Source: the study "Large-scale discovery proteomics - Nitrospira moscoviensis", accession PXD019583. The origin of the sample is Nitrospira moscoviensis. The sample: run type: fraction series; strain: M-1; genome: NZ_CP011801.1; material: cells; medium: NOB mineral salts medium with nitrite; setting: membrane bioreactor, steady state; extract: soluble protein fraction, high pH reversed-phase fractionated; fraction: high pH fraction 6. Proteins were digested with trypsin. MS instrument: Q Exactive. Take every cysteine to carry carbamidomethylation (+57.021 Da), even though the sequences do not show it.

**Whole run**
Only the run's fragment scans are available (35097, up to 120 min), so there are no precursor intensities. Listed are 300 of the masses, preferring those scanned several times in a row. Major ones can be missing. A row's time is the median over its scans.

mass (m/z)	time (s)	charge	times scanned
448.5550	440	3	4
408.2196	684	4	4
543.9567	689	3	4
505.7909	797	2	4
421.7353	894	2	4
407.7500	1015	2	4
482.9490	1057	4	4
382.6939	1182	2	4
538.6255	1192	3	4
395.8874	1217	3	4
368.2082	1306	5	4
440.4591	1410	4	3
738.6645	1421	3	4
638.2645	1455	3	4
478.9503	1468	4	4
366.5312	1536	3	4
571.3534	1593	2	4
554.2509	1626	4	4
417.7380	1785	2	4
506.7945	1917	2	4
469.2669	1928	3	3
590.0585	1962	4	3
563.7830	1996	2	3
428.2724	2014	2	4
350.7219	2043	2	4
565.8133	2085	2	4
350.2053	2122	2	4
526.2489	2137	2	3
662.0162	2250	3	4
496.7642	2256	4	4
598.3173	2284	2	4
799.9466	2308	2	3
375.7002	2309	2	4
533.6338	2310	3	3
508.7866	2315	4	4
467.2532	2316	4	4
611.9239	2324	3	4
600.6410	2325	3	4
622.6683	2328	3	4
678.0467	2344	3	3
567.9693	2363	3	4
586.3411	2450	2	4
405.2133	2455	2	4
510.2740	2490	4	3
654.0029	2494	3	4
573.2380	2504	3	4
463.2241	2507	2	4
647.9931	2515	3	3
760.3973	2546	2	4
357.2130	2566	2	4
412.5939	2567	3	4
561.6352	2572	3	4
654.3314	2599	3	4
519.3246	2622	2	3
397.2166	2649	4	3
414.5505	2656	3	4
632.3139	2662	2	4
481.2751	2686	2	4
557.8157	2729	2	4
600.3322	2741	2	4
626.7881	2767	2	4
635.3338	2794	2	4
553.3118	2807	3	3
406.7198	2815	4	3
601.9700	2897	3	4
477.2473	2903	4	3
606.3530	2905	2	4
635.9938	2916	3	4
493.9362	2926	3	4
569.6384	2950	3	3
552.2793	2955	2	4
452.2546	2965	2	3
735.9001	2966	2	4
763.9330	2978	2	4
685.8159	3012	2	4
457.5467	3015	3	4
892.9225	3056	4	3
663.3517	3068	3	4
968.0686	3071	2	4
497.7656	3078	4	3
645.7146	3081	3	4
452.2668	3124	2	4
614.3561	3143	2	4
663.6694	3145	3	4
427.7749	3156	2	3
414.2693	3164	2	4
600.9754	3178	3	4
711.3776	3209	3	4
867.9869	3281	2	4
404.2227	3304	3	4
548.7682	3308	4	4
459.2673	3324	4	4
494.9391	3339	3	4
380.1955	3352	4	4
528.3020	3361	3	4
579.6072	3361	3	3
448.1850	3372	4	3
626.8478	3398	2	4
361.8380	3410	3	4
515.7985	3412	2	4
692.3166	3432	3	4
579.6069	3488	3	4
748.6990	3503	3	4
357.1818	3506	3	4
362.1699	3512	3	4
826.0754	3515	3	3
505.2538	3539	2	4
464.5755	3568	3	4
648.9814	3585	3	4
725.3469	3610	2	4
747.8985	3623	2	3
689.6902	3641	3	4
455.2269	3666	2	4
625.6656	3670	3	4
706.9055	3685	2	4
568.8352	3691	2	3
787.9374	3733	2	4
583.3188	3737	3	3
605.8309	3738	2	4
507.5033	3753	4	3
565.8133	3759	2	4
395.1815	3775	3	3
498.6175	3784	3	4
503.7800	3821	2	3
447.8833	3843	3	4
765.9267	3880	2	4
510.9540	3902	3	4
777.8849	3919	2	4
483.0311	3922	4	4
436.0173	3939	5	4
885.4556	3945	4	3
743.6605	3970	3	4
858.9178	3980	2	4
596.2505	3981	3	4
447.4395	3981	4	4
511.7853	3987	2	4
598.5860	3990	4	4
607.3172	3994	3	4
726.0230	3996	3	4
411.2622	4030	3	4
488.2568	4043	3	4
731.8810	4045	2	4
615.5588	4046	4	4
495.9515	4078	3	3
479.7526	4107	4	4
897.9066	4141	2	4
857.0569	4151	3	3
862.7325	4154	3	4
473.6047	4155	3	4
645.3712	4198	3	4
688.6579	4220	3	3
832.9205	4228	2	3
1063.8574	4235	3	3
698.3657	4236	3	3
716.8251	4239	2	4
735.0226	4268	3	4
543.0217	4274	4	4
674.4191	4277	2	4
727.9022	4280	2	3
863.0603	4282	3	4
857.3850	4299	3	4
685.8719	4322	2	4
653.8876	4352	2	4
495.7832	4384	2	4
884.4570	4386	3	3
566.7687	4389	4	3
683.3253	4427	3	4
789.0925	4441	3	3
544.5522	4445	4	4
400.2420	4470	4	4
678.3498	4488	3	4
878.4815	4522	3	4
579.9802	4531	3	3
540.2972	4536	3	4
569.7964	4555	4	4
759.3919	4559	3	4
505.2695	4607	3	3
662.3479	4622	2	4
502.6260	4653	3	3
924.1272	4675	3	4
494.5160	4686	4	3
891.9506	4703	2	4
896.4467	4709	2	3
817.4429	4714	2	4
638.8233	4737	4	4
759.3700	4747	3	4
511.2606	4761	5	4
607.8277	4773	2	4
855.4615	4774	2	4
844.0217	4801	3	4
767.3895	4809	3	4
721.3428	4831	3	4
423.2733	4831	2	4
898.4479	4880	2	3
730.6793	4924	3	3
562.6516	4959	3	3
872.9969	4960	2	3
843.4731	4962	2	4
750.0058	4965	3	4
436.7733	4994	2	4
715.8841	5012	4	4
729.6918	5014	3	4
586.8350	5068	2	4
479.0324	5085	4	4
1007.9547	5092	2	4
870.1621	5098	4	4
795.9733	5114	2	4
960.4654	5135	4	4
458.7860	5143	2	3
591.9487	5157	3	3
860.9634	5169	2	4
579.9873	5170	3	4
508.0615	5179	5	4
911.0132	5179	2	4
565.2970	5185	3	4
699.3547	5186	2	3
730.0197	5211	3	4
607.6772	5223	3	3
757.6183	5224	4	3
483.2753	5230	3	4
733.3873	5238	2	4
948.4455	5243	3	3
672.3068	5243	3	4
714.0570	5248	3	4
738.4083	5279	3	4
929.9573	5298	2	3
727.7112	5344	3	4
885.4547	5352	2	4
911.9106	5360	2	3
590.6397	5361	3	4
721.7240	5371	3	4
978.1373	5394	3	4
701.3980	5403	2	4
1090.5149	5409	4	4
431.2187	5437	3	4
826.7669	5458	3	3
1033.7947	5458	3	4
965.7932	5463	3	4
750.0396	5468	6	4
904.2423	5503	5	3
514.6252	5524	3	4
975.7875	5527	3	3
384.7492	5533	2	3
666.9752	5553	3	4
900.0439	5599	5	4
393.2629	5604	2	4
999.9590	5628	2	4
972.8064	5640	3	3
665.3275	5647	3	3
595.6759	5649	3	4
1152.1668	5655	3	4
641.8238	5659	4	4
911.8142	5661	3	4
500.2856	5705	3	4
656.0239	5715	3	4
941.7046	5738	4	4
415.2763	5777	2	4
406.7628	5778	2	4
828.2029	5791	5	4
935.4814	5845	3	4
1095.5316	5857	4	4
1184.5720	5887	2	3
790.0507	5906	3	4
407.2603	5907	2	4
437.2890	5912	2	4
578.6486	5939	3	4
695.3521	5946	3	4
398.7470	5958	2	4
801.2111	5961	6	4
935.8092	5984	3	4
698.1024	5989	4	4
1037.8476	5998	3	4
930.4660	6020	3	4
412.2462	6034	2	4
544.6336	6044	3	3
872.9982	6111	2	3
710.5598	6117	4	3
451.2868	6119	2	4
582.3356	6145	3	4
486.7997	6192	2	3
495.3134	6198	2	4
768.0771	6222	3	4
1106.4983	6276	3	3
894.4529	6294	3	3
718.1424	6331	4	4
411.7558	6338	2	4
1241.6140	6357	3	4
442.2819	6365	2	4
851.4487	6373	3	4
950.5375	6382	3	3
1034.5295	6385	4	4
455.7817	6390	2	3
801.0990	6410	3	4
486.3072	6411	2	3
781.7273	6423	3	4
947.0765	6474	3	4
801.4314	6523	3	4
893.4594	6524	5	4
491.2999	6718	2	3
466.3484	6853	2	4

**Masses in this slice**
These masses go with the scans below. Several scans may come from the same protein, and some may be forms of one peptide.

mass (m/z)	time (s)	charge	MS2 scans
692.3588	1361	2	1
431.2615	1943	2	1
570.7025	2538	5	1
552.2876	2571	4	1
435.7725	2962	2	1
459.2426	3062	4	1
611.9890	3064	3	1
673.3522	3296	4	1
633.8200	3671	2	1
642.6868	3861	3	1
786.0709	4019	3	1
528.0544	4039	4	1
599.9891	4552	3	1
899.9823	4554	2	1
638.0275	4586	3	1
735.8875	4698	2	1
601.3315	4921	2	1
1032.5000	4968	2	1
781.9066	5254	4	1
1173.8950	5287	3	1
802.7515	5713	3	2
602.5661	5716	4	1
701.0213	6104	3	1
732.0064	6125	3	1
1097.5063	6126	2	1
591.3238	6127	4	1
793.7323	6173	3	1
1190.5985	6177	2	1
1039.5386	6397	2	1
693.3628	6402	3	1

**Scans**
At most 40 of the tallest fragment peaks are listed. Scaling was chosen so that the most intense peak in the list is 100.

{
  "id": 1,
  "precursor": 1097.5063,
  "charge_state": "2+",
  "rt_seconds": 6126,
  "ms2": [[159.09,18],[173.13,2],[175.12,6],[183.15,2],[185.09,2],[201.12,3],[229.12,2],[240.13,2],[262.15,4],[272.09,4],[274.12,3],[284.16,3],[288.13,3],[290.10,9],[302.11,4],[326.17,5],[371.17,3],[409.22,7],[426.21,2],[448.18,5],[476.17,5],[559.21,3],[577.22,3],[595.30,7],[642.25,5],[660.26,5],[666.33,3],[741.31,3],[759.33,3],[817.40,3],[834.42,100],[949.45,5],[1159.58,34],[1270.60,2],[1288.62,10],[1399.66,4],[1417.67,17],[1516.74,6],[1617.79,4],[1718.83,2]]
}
Peak assignments:
y1 +R	175.12
y2 +S	262.15
y3 +F	409.22
y4 +W	595.30
y5 +A	666.33
y7 +PA	834.42
y8 +D	949.45
y10 +PI	1159.58
y11 +E	1288.62
y12 +E	1417.67
y13 +V	1516.74
y14 +T	1617.79
y15 +T	1718.83
b3 +SSD	290.10
b4 +W	476.17
b5 +T	577.22
y7-NH3	817.40
y12-H2O	1399.66
b3-H2O	272.09
b5-H2O	559.21
b6-H2O	660.26
b7-H2O	759.33
a4	448.18
internal TV-CO	173.13
internal TV	201.12
internal VE	229.12
internal PAA	240.13
internal DW-CO	274.12
internal WT	288.13
internal DW	302.11
internal PID	326.17
internal PAAW	426.21
immonium W	159.09
Candidate: SSDWTTVEEPIDPAAWFSR
Estimated confidence: secure
Protein: Adenosylcobinamide kinase (cobU, A0A0K2GBB1)

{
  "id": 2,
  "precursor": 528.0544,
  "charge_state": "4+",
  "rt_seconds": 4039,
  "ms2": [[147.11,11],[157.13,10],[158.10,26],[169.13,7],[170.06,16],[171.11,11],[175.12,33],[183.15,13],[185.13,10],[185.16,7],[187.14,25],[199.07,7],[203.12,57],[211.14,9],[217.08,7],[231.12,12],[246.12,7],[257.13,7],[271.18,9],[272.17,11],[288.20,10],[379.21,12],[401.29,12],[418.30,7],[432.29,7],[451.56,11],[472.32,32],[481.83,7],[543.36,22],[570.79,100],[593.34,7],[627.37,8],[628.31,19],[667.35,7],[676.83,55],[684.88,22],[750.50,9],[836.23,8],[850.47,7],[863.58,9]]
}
Peak assignments:
y1 +R	175.12
y2 +L	288.20
y3 +I	401.29
y4 +A	472.32
y5 +A	543.36
b7	750.50
b8 +L	863.58
b8^2	432.29
b9^2 +V	481.83
y2-NH3	271.18
y6-NH3	627.37
Candidate: AKRPILALVDTDGDTAAILR
Estimated confidence: probable
Protein: Uncharacterized protein (NITMOv2_3383, A0A0K2GFN5)

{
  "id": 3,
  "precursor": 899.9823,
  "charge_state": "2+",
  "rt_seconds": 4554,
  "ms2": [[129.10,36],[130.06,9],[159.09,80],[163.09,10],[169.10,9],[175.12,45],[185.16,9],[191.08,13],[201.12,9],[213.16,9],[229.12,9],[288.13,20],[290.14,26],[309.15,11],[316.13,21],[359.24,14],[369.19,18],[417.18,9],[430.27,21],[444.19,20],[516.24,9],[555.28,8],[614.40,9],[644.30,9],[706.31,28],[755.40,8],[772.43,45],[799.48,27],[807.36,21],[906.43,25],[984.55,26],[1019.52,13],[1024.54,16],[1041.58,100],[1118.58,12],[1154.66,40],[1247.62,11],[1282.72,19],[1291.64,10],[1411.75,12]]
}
Peak assignments:
y1 +R	175.12
y3 +AI	359.24
y4 +A	430.27
y6 +AI	614.40
y8 +GQ	799.48
y10 +GQ	984.55
y11 +G	1041.58
y12 +I	1154.66
y13 +Q	1282.72
y14 +E	1411.75
b2 +VT	201.12
b4 +WE	516.24
b5 +Q	644.30
y11-NH3	1024.54
b3-H2O	369.19
internal TW	288.13
internal WE	316.13
internal TWE	417.18
internal WEQ	444.19
immonium W	159.09
Candidate: VTWEQIGGQGQAIAAIR with an M+1 precursor
Estimated confidence: secure
Protein: Putative ATPase, AAA family (NITMOv2_0800, A0A0K2G8G9)

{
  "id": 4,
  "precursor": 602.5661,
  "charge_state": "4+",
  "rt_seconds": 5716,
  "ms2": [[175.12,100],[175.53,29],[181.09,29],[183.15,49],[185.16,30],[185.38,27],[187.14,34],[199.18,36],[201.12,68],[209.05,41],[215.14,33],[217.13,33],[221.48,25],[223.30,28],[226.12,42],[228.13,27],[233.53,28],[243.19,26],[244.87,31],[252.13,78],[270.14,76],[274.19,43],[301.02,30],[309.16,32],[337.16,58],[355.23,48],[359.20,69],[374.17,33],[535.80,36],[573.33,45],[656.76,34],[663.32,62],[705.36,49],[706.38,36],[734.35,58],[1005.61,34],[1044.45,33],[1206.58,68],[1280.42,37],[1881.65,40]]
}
Peak assignments:
y1 +R	175.12
y2 +V	274.19
y5 +MEE	663.32
y6 +A	734.35
y10	1206.58
b4	337.16
b8	705.36
internal APG	226.12
internal PTA-H2O	252.13
internal PTA	270.14
internal PFE	374.17
Candidate: GAHAPGTLLPTAIPFEVAMEEVR with an M+1 precursor
Estimated confidence: probable
Protein: Uncharacterized protein (NITMOv2_1109, A0A0K2G9C6)

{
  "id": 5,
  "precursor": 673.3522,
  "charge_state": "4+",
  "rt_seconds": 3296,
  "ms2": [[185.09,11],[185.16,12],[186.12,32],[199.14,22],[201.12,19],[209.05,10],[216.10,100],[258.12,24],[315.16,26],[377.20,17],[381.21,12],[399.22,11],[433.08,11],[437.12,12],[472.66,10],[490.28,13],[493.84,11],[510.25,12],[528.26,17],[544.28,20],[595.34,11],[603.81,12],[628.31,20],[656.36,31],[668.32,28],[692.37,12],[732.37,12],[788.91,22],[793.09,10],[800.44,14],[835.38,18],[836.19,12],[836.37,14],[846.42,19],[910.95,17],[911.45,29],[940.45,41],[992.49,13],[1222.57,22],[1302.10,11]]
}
Peak assignments:
y5	692.37
y7 +YH	992.49
y9 +TE	1222.57
y14^2	835.38
y16^2 +PI	940.45
b2 +SQ	216.10
b3 +V	315.16
Candidate: SQVVVLGKPIGSMTATEYHEYKPR
Estimated confidence: probable
Protein: Cobyric acid synthase (cobQ, A0A0K2GAR5)

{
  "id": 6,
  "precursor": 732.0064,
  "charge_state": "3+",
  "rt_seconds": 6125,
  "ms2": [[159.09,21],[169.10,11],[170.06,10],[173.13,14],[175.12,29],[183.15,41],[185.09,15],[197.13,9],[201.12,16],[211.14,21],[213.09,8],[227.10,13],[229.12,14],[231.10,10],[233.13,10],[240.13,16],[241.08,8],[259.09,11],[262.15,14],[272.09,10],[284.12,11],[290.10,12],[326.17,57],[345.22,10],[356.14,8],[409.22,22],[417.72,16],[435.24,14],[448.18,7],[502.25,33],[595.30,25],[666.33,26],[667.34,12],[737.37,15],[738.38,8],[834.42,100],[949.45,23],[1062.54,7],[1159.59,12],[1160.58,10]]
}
Same neutral mass as scan 1, in a different charge state and at about the same time. Recurring here: that scan's y1, y2, y3, y4, y5, y7, y8 and y10.
Peak assignments:
y1 +R	175.12
y2 +S	262.15
y3 +F	409.22
y4 +W	595.30
y5 +A	666.33
y6 +A	737.37
y7 +P	834.42
y7^2	417.72
y8 +D	949.45
y9 +I	1062.54
y10 +P	1159.59
b3 +SSD	290.10
b3-H2O	272.09
internal PA	169.10
internal TV-CO	173.13
internal PI-CO	183.15
internal DP-CO	185.09
internal TV	201.12
internal PI	211.14
internal DP	213.09
internal EP	227.10
internal VE	229.12
internal EE-CO	231.10
internal PAA	240.13
internal EE-H2O	241.08
internal EE	259.09
internal DPA	284.12
internal PID	326.17
internal EEP	356.14
immonium W	159.09
Candidate: SSDWTTVEEPIDPAAWFSR
Estimated confidence: secure
Protein: Adenosylcobinamide kinase (cobU, A0A0K2GBB1)

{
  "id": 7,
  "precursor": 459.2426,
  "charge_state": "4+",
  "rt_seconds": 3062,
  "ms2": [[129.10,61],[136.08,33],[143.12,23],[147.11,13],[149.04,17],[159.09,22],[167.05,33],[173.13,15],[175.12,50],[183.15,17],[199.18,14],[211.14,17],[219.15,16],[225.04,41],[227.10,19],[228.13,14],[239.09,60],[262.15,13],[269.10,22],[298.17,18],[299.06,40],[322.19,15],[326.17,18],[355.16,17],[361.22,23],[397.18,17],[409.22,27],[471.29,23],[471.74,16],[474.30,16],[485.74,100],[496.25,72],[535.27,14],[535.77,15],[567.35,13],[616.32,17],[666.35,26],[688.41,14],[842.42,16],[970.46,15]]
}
Peak assignments:
y1 +R	175.12
y2 +F	322.19
y3 +S	409.22
y4 +S	496.25
y6 +GI	666.35
b5	616.32
b7 +PE	842.42
b8 +Q	970.46
b8^2	485.74
b9^2 +V	535.27
a2	199.18
internal PEQ	355.16
b9^2 iso1	535.77
Candidate: LLDHHPEQVVGISSFR
Estimated confidence: secure
Protein: Putative ATPase, AAA family (NITMOv2_0800, A0A0K2G8G9)

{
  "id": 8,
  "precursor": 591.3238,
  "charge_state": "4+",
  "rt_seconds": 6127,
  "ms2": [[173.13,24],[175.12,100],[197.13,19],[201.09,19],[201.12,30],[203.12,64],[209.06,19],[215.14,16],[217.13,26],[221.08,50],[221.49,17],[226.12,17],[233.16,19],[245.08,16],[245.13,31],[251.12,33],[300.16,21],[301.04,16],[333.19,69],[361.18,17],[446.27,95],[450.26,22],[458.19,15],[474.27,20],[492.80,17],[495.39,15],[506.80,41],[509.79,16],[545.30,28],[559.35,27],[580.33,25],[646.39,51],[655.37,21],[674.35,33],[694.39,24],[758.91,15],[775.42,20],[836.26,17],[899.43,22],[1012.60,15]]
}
Peak assignments:
y1 +R	175.12
y3 +GT	333.19
y4 +L	446.27
y5 +I	559.35
y6 +S	646.39
y7 +E	775.42
b8^2	450.26
b9 +I	1012.60
b9^2	506.80
b10^2 +F	580.33
b12^2 +ID	694.39
b13^2 +E	758.91
internal SI-CO	173.13
internal EA	201.09
internal SI	201.12
internal PF-CO	217.13
internal DE	245.08
internal PF	245.13
Candidate: RKEGALPFIFIDEAESILGTR
Estimated confidence: secure
Protein: Putative ATPase, AAA family (NITMOv2_0800, A0A0K2G8G9)

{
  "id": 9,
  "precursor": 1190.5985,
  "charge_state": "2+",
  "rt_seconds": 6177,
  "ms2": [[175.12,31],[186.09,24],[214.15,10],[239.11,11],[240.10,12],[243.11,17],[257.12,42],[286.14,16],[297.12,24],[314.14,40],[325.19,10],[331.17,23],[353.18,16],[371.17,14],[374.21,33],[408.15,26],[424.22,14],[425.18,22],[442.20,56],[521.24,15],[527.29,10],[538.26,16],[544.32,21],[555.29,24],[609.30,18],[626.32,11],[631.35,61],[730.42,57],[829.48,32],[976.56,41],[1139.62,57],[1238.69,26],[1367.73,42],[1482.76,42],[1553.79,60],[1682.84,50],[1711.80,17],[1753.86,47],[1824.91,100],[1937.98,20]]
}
Peak assignments:
y1 +R	175.12
y3 +AQ	374.21
y5 +GL	544.32
y6 +S	631.35
y7 +V	730.42
y8 +V	829.48
y9 +F	976.56
y10 +Y	1139.62
y11 +V	1238.69
y12 +E	1367.73
y13 +D	1482.76
y14 +A	1553.79
y15 +E	1682.84
y16 +A	1753.86
y17 +A	1824.91
y18 +I	1937.98
b2 +AN	186.09
b3 +Q	314.14
b4 +Q	442.20
b5 +I	555.29
b6 +A	626.32
y5-NH3	527.29
b3-NH3	297.12
b4-NH3	425.18
b5-NH3	538.26
b6-NH3	609.30
internal NQ	243.11
internal QQ	257.12
internal NQQ	371.17
Candidate: ANQQIAAEADEVYFVVSGLAQR with an M+1 precursor
Estimated confidence: secure
Protein: Adenosylcobinamide kinase (cobU, A0A0K2GBB1)

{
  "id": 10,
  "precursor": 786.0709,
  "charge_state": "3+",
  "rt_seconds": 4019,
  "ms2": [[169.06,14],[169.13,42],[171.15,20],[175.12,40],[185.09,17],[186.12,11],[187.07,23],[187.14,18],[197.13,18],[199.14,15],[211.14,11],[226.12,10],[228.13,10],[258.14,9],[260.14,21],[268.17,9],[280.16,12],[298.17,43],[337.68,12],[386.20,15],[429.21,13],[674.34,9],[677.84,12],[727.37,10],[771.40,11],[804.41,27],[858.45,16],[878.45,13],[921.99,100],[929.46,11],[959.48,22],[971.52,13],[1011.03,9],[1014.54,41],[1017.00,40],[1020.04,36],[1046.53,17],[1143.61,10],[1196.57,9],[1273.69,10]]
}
Peak assignments:
y1 +R	175.12
y6	674.34
y6^2	337.68
y7 +P	771.40
y7^2	386.20
y9 +AS	929.46
y17^2	921.99
y18^2 +V	971.52
y19^2 +P	1020.04
b2 +EG	187.07
y19-H2O^2	1011.03
b2-H2O	169.06
b10-H2O	1046.53
internal PVT-H2O	280.16
internal PVT	298.17
Candidate: EGMPVPVTRPYSIASPPSISDR
Estimated confidence: probable
Protein: Putative FMN reductase (NITMOv2_0588, A0A0K2G843)

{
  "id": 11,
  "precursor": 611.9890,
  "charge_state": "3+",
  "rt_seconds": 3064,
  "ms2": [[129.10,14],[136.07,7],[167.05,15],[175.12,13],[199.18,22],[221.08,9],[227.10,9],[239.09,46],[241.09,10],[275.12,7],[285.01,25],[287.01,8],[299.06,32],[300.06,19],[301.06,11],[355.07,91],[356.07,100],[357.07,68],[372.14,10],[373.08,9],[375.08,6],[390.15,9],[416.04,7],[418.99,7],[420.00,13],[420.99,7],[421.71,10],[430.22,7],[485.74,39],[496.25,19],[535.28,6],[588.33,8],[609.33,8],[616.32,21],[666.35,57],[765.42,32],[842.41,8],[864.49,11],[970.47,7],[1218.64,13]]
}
Same neutral mass as scan 7, at another charge and at about the same time. The peaks in common include scan 7's b5, b7, b8, b8^2, b9^2, y1, y4 and y6.
Peak assignments:
y1 +R	175.12
y4 +SSF	496.25
y5 +I	609.33
y6 +G	666.35
y7 +V	765.42
y8 +V	864.49
y11 +PEQ	1218.64
b5	616.32
b7 +PE	842.41
b7^2	421.71
b8 +Q	970.47
b8^2	485.74
b9^2 +V	535.28
a2	199.18
a5	588.33
internal DHH	390.15
Candidate: LLDHHPEQVVGISSFR
Estimated confidence: secure
Protein: Putative ATPase, AAA family (NITMOv2_0800, A0A0K2G8G9)

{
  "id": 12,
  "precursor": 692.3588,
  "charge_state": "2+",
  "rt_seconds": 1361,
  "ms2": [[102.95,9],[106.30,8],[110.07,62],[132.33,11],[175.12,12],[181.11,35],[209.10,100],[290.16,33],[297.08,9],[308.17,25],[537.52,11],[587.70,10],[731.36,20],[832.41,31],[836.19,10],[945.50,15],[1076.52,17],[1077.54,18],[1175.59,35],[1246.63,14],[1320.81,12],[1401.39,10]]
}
Peak assignments:
y1 +R	175.12
y7	731.36
y8 +T	832.41
y9 +L	945.50
y10 +M	1076.52
y12 +AV	1246.63
b2 +HA	209.10
b3 +V	308.17
b3-H2O	290.16
a2	181.11
immonium H	110.07
Candidate: HAVMLTAAASQQR
Estimated confidence: probable
Protein: Putative ATPase, AAA family (NITMOv2_0800, A0A0K2G8G9)

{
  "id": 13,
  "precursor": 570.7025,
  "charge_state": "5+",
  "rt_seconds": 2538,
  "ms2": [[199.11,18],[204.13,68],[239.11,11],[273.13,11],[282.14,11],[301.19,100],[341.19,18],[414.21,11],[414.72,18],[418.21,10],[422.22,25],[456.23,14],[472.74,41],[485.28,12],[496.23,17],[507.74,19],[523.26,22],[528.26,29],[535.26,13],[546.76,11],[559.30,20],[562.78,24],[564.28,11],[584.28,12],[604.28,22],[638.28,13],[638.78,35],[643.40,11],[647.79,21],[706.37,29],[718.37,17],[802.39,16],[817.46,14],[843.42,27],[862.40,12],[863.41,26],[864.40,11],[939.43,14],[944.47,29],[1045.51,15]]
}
Peak assignments:
y5	643.40
y16^2	817.46
b9	944.47
b9^2	472.74
b10-NH3^2	528.26
Candidate: LVSESKQDGQSGPAGRPPVTSGAFLHVK
Estimated confidence: uncertain
Protein: Putative ATPase, AAA family (NITMOv2_0800, A0A0K2G8G9), if the peptide is right

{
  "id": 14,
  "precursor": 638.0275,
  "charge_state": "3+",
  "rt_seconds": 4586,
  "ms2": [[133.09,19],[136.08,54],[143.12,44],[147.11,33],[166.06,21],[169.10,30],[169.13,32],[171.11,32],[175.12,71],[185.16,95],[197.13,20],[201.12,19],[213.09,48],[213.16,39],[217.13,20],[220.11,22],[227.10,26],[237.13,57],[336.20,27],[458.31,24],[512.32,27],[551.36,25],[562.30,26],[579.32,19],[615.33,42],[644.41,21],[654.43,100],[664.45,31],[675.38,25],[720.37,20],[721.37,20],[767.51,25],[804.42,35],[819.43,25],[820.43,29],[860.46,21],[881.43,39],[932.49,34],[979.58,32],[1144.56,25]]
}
Peak assignments:
y1 +R	175.12
y4 +LAV	458.31
y6 +PV	654.43
y7 +L	767.51
y9 +PD	979.58
b4	512.32
b5 +Y	675.38
b6 +E	804.42
b7 +Q	932.49
b9 +PD	1144.56
b15-NH3^2	860.46
internal RIEY	562.30
immonium Y	136.08
Candidate: LRIEYEQPDLPVLAVR with an M+1 precursor
Estimated confidence: probable

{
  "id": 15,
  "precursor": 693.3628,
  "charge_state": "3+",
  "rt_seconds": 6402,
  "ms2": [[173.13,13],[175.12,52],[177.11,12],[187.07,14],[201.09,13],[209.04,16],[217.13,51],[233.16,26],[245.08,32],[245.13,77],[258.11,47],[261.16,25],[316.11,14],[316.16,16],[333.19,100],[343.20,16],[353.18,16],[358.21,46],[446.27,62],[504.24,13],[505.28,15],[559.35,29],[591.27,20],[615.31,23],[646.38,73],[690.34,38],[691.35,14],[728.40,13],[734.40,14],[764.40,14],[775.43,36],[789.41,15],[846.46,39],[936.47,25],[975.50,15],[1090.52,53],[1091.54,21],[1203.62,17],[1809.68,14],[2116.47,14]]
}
Compared with scan 8, this peptide measures about 284.20 Da lighter. Shared peaks include scan 8's y1, y3, y4, y5, y6 and y7. Moved by the same mass: that scan's b9 to 728.40 (b7 here).
Peak assignments:
y1 +R	175.12
y3 +GT	333.19
y4 +L	446.27
y5 +I	559.35
y6 +S	646.38
y7 +E	775.43
y8 +A	846.46
y9 +E	975.50
y10 +D	1090.52
y11 +I	1203.62
b2 +EG	187.07
b3 +A	258.11
b6 +LPF	615.31
b7 +I	728.40
y3-NH3	316.16
b4-H2O	353.18
internal EA	201.09
internal PF-CO	217.13
internal FI-CO	233.16
internal DE	245.08
internal PF	245.13
internal FI	261.16
internal DEA	316.11
internal LPF	358.21
Candidate: EGALPFIFIDEAESILGTR
Estimated confidence: secure
Protein: Putative ATPase, AAA family (NITMOv2_0800, A0A0K2G8G9)

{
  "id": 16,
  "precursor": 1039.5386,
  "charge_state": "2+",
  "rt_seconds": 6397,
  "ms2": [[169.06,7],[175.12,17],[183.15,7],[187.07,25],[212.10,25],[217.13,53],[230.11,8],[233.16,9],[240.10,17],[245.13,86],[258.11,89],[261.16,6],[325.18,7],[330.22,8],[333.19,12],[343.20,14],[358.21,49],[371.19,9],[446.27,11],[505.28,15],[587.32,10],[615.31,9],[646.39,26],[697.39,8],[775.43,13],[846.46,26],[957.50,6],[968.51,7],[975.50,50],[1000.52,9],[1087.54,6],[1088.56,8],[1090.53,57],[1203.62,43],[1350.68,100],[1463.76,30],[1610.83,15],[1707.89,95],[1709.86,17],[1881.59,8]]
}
Same neutral mass as scan 15, in a different charge state and at about the same time. The peaks in common include scan 15's y3, y4, y6, y7, y8, y9, y10 and y11.
Peak assignments:
y1 +R	175.12
y3 +GT	333.19
y4 +L	446.27
y6 +SI	646.39
y7 +E	775.43
y8 +A	846.46
y9 +E	975.50
y10 +D	1090.53
y11 +I	1203.62
y12 +F	1350.68
y13 +I	1463.76
y14 +F	1610.83
y15 +P	1707.89
b2 +EG	187.07
b3 +A	258.11
b4 +L	371.19
b6 +PF	615.31
y9-H2O	957.50
b2-H2O	169.06
b3-H2O	240.10
a3	230.11
a4	343.20
a6	587.32
internal PF-CO	217.13
internal FI-CO	233.16
internal PF	245.13
internal FI	261.16
internal LPF	358.21
internal PFIF	505.28
Candidate: EGALPFIFIDEAESILGTR
Estimated confidence: secure
Protein: Putative ATPase, AAA family (NITMOv2_0800, A0A0K2G8G9)

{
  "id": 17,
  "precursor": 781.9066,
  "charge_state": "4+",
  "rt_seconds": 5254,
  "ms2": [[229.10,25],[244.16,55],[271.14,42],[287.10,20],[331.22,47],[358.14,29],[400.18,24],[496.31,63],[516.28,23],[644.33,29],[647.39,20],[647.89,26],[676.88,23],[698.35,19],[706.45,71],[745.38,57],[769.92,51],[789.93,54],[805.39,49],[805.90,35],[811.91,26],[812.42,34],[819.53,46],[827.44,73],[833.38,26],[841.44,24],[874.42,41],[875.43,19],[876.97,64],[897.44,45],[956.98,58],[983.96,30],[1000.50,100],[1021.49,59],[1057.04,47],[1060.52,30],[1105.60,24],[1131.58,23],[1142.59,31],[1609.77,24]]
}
Peak assignments:
y2 +RR	331.22
y11^2	647.39
y13^2 +MN	769.92
y14^2 +D	827.44
y15^2 +V	876.97
y16^2 +C	956.98
y17^2 +S	1000.50
y18^2 +L	1057.04
b3 +AQA	271.14
b7	698.35
b10 +AAG	897.44
b12-H2O	1105.60
y11^2 iso1	647.89
Candidate: AQAVQAEAAGILSCVDMNPILLKPEGDRR with an M+2 precursor
Estimated confidence: probable
Protein: Cobyric acid synthase (cobQ, A0A0K2GAR5)

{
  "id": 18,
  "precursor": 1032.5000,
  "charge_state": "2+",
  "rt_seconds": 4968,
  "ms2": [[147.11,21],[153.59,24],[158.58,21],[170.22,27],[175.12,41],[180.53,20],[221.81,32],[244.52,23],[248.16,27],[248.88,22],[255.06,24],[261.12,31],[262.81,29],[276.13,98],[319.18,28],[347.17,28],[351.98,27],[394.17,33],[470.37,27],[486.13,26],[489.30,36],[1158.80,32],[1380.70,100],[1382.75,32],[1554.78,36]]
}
Peak assignments:
y1 +K	147.11
y2 +T	248.16
y5 +AGI	489.30
y13	1380.70
y15 +SS	1554.78
b3 +AGF	276.13
b4 +A	347.17
a4	319.18
internal PY	261.12
Candidate: AGFAYSSPYFEQGGIAGITK
Estimated confidence: probable
Protein: Solute-binding protein family 3/N-terminal domain-containing protein (NITMOv2_3202, A0A0K2GF71)

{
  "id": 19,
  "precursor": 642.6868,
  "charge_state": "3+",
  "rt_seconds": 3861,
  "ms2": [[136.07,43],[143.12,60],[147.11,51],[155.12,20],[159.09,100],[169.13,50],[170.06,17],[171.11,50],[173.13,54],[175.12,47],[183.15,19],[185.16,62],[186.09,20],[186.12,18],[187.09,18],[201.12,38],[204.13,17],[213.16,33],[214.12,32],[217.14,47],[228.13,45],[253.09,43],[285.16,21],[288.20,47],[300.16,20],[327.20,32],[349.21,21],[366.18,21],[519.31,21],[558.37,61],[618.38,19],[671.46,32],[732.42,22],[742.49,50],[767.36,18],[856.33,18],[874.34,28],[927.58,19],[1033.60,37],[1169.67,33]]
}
Peak assignments:
y1 +K	147.11
y5	558.37
y6 +I	671.46
y7 +A	742.49
y9 +GQ	927.58
y12 +GGQ	1169.67
b2 +VT	201.12
a2	173.13
internal IGG	228.13
internal AIAA	327.20
immonium W	159.09
Candidate: VTWEQIGGQGQAIAAIRK
Estimated confidence: probable
Protein: Putative ATPase, AAA family (NITMOv2_0800, A0A0K2G8G9)

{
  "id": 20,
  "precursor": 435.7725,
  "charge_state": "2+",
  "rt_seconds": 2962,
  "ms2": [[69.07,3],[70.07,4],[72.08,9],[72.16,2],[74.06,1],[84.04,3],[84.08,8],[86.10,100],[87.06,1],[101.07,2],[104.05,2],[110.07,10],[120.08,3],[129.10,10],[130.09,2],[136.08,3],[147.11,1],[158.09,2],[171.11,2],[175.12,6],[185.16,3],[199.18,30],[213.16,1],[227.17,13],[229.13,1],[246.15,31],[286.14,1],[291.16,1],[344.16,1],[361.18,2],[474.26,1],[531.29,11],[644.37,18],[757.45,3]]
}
Peak assignments:
y1 +R	175.12
y2 +A	246.15
y3 +D	361.18
y4 +L	474.26
y5 +G	531.29
y6 +L	644.37
y7 +L	757.45
b2 +IL	227.17
y1-NH3	158.09
y2-NH3	229.13
y3-NH3	344.16
a2	199.18
internal LG	171.11
internal GLD	286.14
immonium L/I	86.10
Candidate: ILLGLDAR
Estimated confidence: secure
Protein: 1-(5-phosphoribosyl)-5-[(5-phosphoribosylamino)methylideneamino] imidazole-4-carboxamide isomerase (hisA, A0A0K2G9K1)

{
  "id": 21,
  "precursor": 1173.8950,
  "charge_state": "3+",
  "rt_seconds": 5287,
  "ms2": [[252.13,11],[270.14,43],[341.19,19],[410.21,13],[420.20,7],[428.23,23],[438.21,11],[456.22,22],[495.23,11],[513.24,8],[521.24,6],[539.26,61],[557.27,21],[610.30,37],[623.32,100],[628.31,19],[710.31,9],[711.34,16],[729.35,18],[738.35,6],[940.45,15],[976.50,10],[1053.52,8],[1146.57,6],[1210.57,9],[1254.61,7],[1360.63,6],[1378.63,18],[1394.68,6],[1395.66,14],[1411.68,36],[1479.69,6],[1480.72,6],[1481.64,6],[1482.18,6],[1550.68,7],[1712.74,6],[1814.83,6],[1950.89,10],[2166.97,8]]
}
Peak assignments: none made
Candidate: not identified

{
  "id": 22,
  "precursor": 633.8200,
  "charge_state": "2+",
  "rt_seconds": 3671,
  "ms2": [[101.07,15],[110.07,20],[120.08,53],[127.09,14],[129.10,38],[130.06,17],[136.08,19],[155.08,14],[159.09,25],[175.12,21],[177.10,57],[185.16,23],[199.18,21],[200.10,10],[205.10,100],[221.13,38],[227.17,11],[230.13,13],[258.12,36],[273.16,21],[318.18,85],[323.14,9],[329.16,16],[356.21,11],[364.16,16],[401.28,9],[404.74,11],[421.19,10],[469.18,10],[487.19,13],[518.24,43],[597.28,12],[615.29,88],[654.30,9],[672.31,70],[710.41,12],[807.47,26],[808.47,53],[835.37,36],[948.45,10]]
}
Peak assignments:
y4	421.19
y5 +P	518.24
y6 +P	615.29
y7 +G	672.31
y8 +Y	835.37
b2 +GF	205.10
b3 +L	318.18
y1-H2O	129.10
a2	177.10
internal GP-CO	127.09
internal GP	155.08
internal LL-CO	199.18
internal LL	227.17
internal PPGCG	469.18
immonium F	120.08
immonium Y	136.08
Candidate: GFLLYGPPGCGK with an M+1 precursor
Estimated confidence: secure
Protein: Putative ATPase, AAA family (NITMOv2_0800, A0A0K2G8G9)

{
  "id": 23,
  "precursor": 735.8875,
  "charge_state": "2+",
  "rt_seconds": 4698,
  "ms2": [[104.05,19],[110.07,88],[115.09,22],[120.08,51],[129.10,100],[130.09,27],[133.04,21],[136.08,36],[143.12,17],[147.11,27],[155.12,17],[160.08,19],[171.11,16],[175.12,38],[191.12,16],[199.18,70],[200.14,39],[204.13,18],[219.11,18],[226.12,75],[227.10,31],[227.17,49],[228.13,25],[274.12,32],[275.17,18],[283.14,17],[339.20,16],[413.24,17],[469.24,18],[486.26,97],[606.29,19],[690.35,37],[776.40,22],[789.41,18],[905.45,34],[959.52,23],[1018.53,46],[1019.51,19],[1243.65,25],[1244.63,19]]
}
Peak assignments:
y1 +R	175.12
y5	606.29
y7 +AV	776.40
y8 +E	905.45
y9 +I	1018.53
y11 +PQ	1243.65
b2 +NL	228.13
a2	200.14
internal LPQ	339.20
immonium M	104.05
Candidate: NLPQIEAVMNSVR
Estimated confidence: secure
Protein: 1-(5-phosphoribosyl)-5-[(5-phosphoribosylamino)methylideneamino] imidazole-4-carboxamide isomerase (hisA, A0A0K2G9K1)
Likely co-fragmented peptide: LLADVGLVGFPNAGK [z=2] - y1 147.11, y2 204.13, b2 227.17, y3 275.17, b4 413.24, y5 486.26, y7 690.35

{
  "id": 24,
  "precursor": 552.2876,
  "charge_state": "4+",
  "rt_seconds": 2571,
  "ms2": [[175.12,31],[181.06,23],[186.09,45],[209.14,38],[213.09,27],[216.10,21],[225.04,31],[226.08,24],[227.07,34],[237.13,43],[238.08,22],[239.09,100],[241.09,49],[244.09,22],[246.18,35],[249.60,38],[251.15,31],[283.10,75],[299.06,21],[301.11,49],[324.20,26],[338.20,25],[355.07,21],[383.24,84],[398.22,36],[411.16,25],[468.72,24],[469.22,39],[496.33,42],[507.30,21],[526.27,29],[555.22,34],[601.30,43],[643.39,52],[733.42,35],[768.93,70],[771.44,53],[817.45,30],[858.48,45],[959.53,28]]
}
Peak assignments:
y2 +VK	246.18
y3 +H	383.24
y4 +L	496.33
y5 +F	643.39
y7 +GA	771.44
y8 +S	858.48
y9 +T	959.53
y14^2	733.42
y15^2 +A	768.93
y16^2 +P	817.45
b2 +QD	244.09
b3 +G	301.11
b2-H2O	226.08
b2-NH3	227.07
b3-H2O	283.10
b4-H2O	411.16
b6-H2O	555.22
b10-H2O^2	468.72
b10-NH3^2	469.22
a2	216.10
internal GQ	186.09
internal HV-CO	209.14
internal HV	237.13
internal LH	251.15
internal FLH	398.22
Candidate: QDGQSGPAGRPPVTSGAFLHVK
Estimated confidence: secure
Protein: Putative ATPase, AAA family (NITMOv2_0800, A0A0K2G8G9)

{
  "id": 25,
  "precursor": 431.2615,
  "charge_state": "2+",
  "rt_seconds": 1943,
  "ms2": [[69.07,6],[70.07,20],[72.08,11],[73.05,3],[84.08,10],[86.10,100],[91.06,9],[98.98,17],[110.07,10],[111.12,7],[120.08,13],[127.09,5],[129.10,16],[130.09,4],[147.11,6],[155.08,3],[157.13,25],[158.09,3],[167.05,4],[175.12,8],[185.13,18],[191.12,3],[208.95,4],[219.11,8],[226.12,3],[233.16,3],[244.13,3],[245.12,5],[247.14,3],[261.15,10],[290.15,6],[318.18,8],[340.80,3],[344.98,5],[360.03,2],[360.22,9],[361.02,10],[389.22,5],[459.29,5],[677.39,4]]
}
Peak assignments:
y1 +K	147.11
y2 +N	261.15
y3 +V	360.22
y4 +V	459.29
y6 +AF	677.39
b2 +IA	185.13
y1-H2O	129.10
y1-NH3	130.09
y2-NH3	244.13
a2	157.13
internal AF-CO	191.12
internal AF	219.11
internal FV	247.14
internal AAF	290.15
internal AFV	318.18
internal AAFV	389.22
immonium V	72.08
immonium K-NH3	84.08
immonium L/I	86.10
immonium F	120.08
Candidate: IAAFVVNK
Estimated confidence: secure
Protein: Cobyric acid synthase (cobQ, A0A0K2GAR5)

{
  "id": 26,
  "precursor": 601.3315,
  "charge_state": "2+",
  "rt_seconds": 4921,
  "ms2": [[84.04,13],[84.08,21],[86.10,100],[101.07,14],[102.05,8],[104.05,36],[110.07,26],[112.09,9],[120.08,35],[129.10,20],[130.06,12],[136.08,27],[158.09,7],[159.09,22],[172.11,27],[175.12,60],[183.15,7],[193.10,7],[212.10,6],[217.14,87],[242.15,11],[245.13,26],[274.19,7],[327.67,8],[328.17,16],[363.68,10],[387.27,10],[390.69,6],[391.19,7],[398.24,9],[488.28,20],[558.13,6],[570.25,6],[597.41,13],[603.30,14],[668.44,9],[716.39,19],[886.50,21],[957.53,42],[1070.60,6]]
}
Peak assignments:
y1 +R	175.12
y4 +EIA	488.28
y5 +D	603.30
y6 +L	716.39
y8 +GL	886.50
y9 +A	957.53
b2 +ML	245.13
y1-NH3	158.09
a2	217.14
internal LAG	242.15
immonium E-H2O	84.04
immonium L/I	86.10
immonium E	102.05
immonium M	104.05
immonium R-NH3	112.09
Candidate: MLAGLLDEIAR
Estimated confidence: secure
Protein: Uncharacterized protein (NITMOv2_3383, A0A0K2GFN5)

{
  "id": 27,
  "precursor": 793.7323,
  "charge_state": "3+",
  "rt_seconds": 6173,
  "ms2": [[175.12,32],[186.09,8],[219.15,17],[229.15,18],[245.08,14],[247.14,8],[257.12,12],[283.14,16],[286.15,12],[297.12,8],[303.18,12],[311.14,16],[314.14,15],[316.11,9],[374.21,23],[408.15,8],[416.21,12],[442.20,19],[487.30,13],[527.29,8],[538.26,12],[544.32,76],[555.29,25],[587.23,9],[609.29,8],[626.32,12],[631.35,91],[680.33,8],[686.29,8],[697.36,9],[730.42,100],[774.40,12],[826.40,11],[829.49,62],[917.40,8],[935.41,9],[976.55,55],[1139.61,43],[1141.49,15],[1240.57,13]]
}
Peak assignments:
y1 +R	175.12
y2 +Q	303.18
y3 +A	374.21
y4 +L	487.30
y5 +G	544.32
y6 +S	631.35
y7 +V	730.42
y8 +V	829.49
y9 +F	976.55
y10 +Y	1139.61
b2 +AN	186.09
b3 +Q	314.14
b4 +Q	442.20
b5 +I	555.29
b6 +A	626.32
b7 +A	697.36
b8 +E	826.40
b12	1240.57
y5-NH3	527.29
b3-NH3	297.12
b5-NH3	538.26
b6-NH3	609.29
b7-NH3	680.33
a3	286.15
internal FV-CO	219.15
internal DE	245.08
internal FV	247.14
internal QQ	257.12
internal YF-CO	283.14
internal YF	311.14
internal EAD	316.11
Candidate: ANQQIAAEADEVYFVVSGLAQR
Estimated confidence: secure
Protein: Adenosylcobinamide kinase (cobU, A0A0K2GBB1)

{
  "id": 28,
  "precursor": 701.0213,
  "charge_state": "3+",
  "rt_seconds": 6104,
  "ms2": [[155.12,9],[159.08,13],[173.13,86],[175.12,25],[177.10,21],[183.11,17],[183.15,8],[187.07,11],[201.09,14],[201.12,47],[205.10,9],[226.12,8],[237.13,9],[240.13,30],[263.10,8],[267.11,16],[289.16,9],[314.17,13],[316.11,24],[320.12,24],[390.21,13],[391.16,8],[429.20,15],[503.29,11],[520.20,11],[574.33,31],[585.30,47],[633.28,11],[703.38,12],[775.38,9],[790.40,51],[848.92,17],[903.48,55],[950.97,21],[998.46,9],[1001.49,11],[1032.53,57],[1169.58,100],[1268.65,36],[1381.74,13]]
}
Peak assignments:
y1 +R	175.12
y2 +N	289.16
y3 +T	390.21
y4 +L	503.29
y5 +A	574.33
y6 +E	703.38
y7 +S	790.40
y8 +I	903.48
y9 +E	1032.53
y10 +H	1169.58
y10^2	585.30
y11 +V	1268.65
y12 +L	1381.74
y15^2 +DAE	848.92
y17^2 +GF	950.97
y18^2 +T	1001.49
b2 +VT	201.12
b2-H2O	183.11
b3-H2O	240.13
a2	173.13
internal TG	159.08
internal GF-CO	177.10
internal DA	187.07
internal AE	201.09
internal GF	205.10
internal VH	237.13
internal FD	263.10
internal HE	267.11
internal AEL	314.17
internal DAE	316.11
internal GFD	320.12
internal GFDA	391.16
internal DAEL	429.20
Candidate: VTGFDAELVHEISEALTNR
Estimated confidence: secure
Protein: Solute-binding protein family 3/N-terminal domain-containing protein (NITMOv2_3202, A0A0K2GF71)

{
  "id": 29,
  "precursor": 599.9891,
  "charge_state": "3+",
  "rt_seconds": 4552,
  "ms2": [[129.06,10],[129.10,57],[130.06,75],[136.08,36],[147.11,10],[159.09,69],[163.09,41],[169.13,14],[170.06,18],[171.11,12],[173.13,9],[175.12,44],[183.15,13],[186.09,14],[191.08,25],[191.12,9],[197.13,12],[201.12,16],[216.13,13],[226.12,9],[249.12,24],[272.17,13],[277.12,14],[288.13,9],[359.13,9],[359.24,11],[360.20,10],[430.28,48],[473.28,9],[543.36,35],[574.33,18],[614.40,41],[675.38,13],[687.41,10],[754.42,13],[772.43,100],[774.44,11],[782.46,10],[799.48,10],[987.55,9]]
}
Relative to scan 19, the neutral mass is about 128.09 Da lighter. Shared peaks include scan 19's b2. Moved by the same mass: scan 19's y5 to 430.28 (y4 here), y6 to 543.36 (y5 here), y7 to 614.40 (y6 here), y9 to 799.48 (y8 here).
Peak assignments:
y1 +R	175.12
y3 +AI	359.24
y4 +A	430.28
y5 +I	543.36
y6 +A	614.40
y8 +GQ	799.48
b2 +VT	201.12
a2	173.13
immonium W	159.09
Candidate: VTWEQIGGQGQAIAAIR
Estimated confidence: probable
Protein: Putative ATPase, AAA family (NITMOv2_0800, A0A0K2G8G9)

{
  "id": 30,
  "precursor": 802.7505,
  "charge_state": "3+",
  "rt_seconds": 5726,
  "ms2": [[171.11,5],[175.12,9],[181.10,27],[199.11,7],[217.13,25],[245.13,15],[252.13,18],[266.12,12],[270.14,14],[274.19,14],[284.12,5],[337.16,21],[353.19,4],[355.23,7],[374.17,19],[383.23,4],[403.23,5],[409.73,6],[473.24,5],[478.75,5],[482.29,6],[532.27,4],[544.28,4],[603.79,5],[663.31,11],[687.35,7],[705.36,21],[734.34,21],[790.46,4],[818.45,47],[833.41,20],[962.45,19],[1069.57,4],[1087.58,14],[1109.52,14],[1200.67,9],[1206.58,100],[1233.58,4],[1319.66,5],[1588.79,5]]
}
Peak assignments:
y1 +R	175.12
y2 +V	274.19
y3 +E	403.23
y4 +E	532.27
y5 +M	663.31
y6 +A	734.34
y7 +V	833.41
y8 +E	962.45
y9 +F	1109.52
y10 +P	1206.58
y10^2	603.79
y11 +I	1319.66
y14 +PTA	1588.79
b3 +GAH	266.12
b4 +A	337.16
b8	705.36
b8^2	353.19
b9 +L	818.45
b9^2	409.73
b12 +PTA	1087.58
b13 +I	1200.67
b8-H2O	687.35
b12-H2O	1069.57
a9	790.46
internal VA	171.11
internal PT-H2O	181.10
internal PT	199.11
internal PF-CO	217.13
internal PF	245.13
internal PTA-H2O	252.13
internal PTA	270.14
internal PFE	374.17
internal LPTA	383.23
internal PFEV	473.24
internal PGTLL	482.29
Candidate: GAHAPGTLLPTAIPFEVAMEEVR
Estimated confidence: secure
Protein: Uncharacterized protein (NITMOv2_1109, A0A0K2G9C6)

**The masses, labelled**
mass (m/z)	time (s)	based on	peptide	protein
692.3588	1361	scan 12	HAVMLTAAASQQR	Putative ATPase, AAA family (A0A0K2G8G9)
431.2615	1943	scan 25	IAAFVVNK	cobQ
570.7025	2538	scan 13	LVSESKQDGQSGPAGRPPVTSGAFLHVK (uncertain)	Putative ATPase, AAA family (A0A0K2G8G9), if the peptide is right
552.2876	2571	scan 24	QDGQSGPAGRPPVTSGAFLHVK	Putative ATPase, AAA family (A0A0K2G8G9)
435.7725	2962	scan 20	ILLGLDAR	hisA
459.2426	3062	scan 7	LLDHHPEQVVGISSFR	Putative ATPase, AAA family (A0A0K2G8G9)
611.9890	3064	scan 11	LLDHHPEQVVGISSFR	Putative ATPase, AAA family (A0A0K2G8G9)
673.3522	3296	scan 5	SQVVVLGKPIGSMTATEYHEYKPR	cobQ
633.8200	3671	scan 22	GFLLYGPPGCGK with an M+1 precursor	Putative ATPase, AAA family (A0A0K2G8G9)
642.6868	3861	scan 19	VTWEQIGGQGQAIAAIRK	Putative ATPase, AAA family (A0A0K2G8G9)
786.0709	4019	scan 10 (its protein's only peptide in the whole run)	EGMPVPVTRPYSIASPPSISDR	Putative FMN reductase (A0A0K2G843) (rests on one peptide)
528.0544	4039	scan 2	AKRPILALVDTDGDTAAILR	Uncharacterized protein (A0A0K2GFN5)
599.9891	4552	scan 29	VTWEQIGGQGQAIAAIR	Putative ATPase, AAA family (A0A0K2G8G9)
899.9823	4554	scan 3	VTWEQIGGQGQAIAAIR with an M+1 precursor	Putative ATPase, AAA family (A0A0K2G8G9)
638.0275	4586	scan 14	LRIEYEQPDLPVLAVR with an M+1 precursor	-
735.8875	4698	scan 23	NLPQIEAVMNSVR	hisA
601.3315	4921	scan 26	MLAGLLDEIAR	Uncharacterized protein (A0A0K2GFN5)
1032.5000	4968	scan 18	AGFAYSSPYFEQGGIAGITK	Solute-binding protein family 3/N-terminal domain-containing protein (A0A0K2GF71)
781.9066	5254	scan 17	AQAVQAEAAGILSCVDMNPILLKPEGDRR with an M+2 precursor	cobQ
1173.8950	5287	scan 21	unassigned	-
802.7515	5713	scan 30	GAHAPGTLLPTAIPFEVAMEEVR	Uncharacterized protein (A0A0K2G9C6)
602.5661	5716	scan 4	GAHAPGTLLPTAIPFEVAMEEVR with an M+1 precursor	Uncharacterized protein (A0A0K2G9C6)
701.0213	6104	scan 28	VTGFDAELVHEISEALTNR	Solute-binding protein family 3/N-terminal domain-containing protein (A0A0K2GF71)
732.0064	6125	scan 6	SSDWTTVEEPIDPAAWFSR	cobU
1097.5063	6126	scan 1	SSDWTTVEEPIDPAAWFSR	cobU
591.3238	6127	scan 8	RKEGALPFIFIDEAESILGTR	Putative ATPase, AAA family (A0A0K2G8G9)
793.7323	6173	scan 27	ANQQIAAEADEVYFVVSGLAQR	cobU
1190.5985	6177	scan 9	ANQQIAAEADEVYFVVSGLAQR with an M+1 precursor	cobU
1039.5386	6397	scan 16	EGALPFIFIDEAESILGTR	Putative ATPase, AAA family (A0A0K2G8G9)
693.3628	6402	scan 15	EGALPFIFIDEAESILGTR	Putative ATPase, AAA family (A0A0K2G8G9)

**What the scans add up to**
- Scans 1, 6, 9 and 27: 2 peptides of Adenosylcobinamide kinase (cobU, A0A0K2GBB1). These scans cover residues 97-115 and 191-212 of its 214 residues.
- Scans 2 and 26: 2 peptides of Uncharacterized protein (NITMOv2_3383, A0A0K2GFN5). These scans cover residues 342-361 and 412-422 of its 424 residues.
- Scans 3, 7, 8, 11, 12, 15, 16, 19, 22, 24 and 29: 8 peptides of Putative ATPase, AAA family (NITMOv2_0800, A0A0K2G8G9). These scans cover residues 57-69, 221-238, 260-271, 291-312, 339-359 and 553-568 of its 582 residues. Scan 13 may belong here too.
- Scans 5, 17 and 25: 3 peptides of Cobyric acid synthase (cobQ, A0A0K2GAR5). These scans cover residues 59-111 and 191-198 of its 512 residues.
- Scans 18 and 28: 2 peptides of Solute-binding protein family 3/N-terminal domain-containing protein (NITMOv2_3202, A0A0K2GF71). These scans cover residues 98-116 and 159-178 of its 362 residues.
- Scans 20 and 23: 2 peptides of 1-(5-phosphoribosyl)-5-[(5-phosphoribosylamino)methylideneamino] imidazole-4-carboxamide isomerase (hisA, A0A0K2G9K1). These scans cover residues 62-74 and 124-131 of its 240 residues.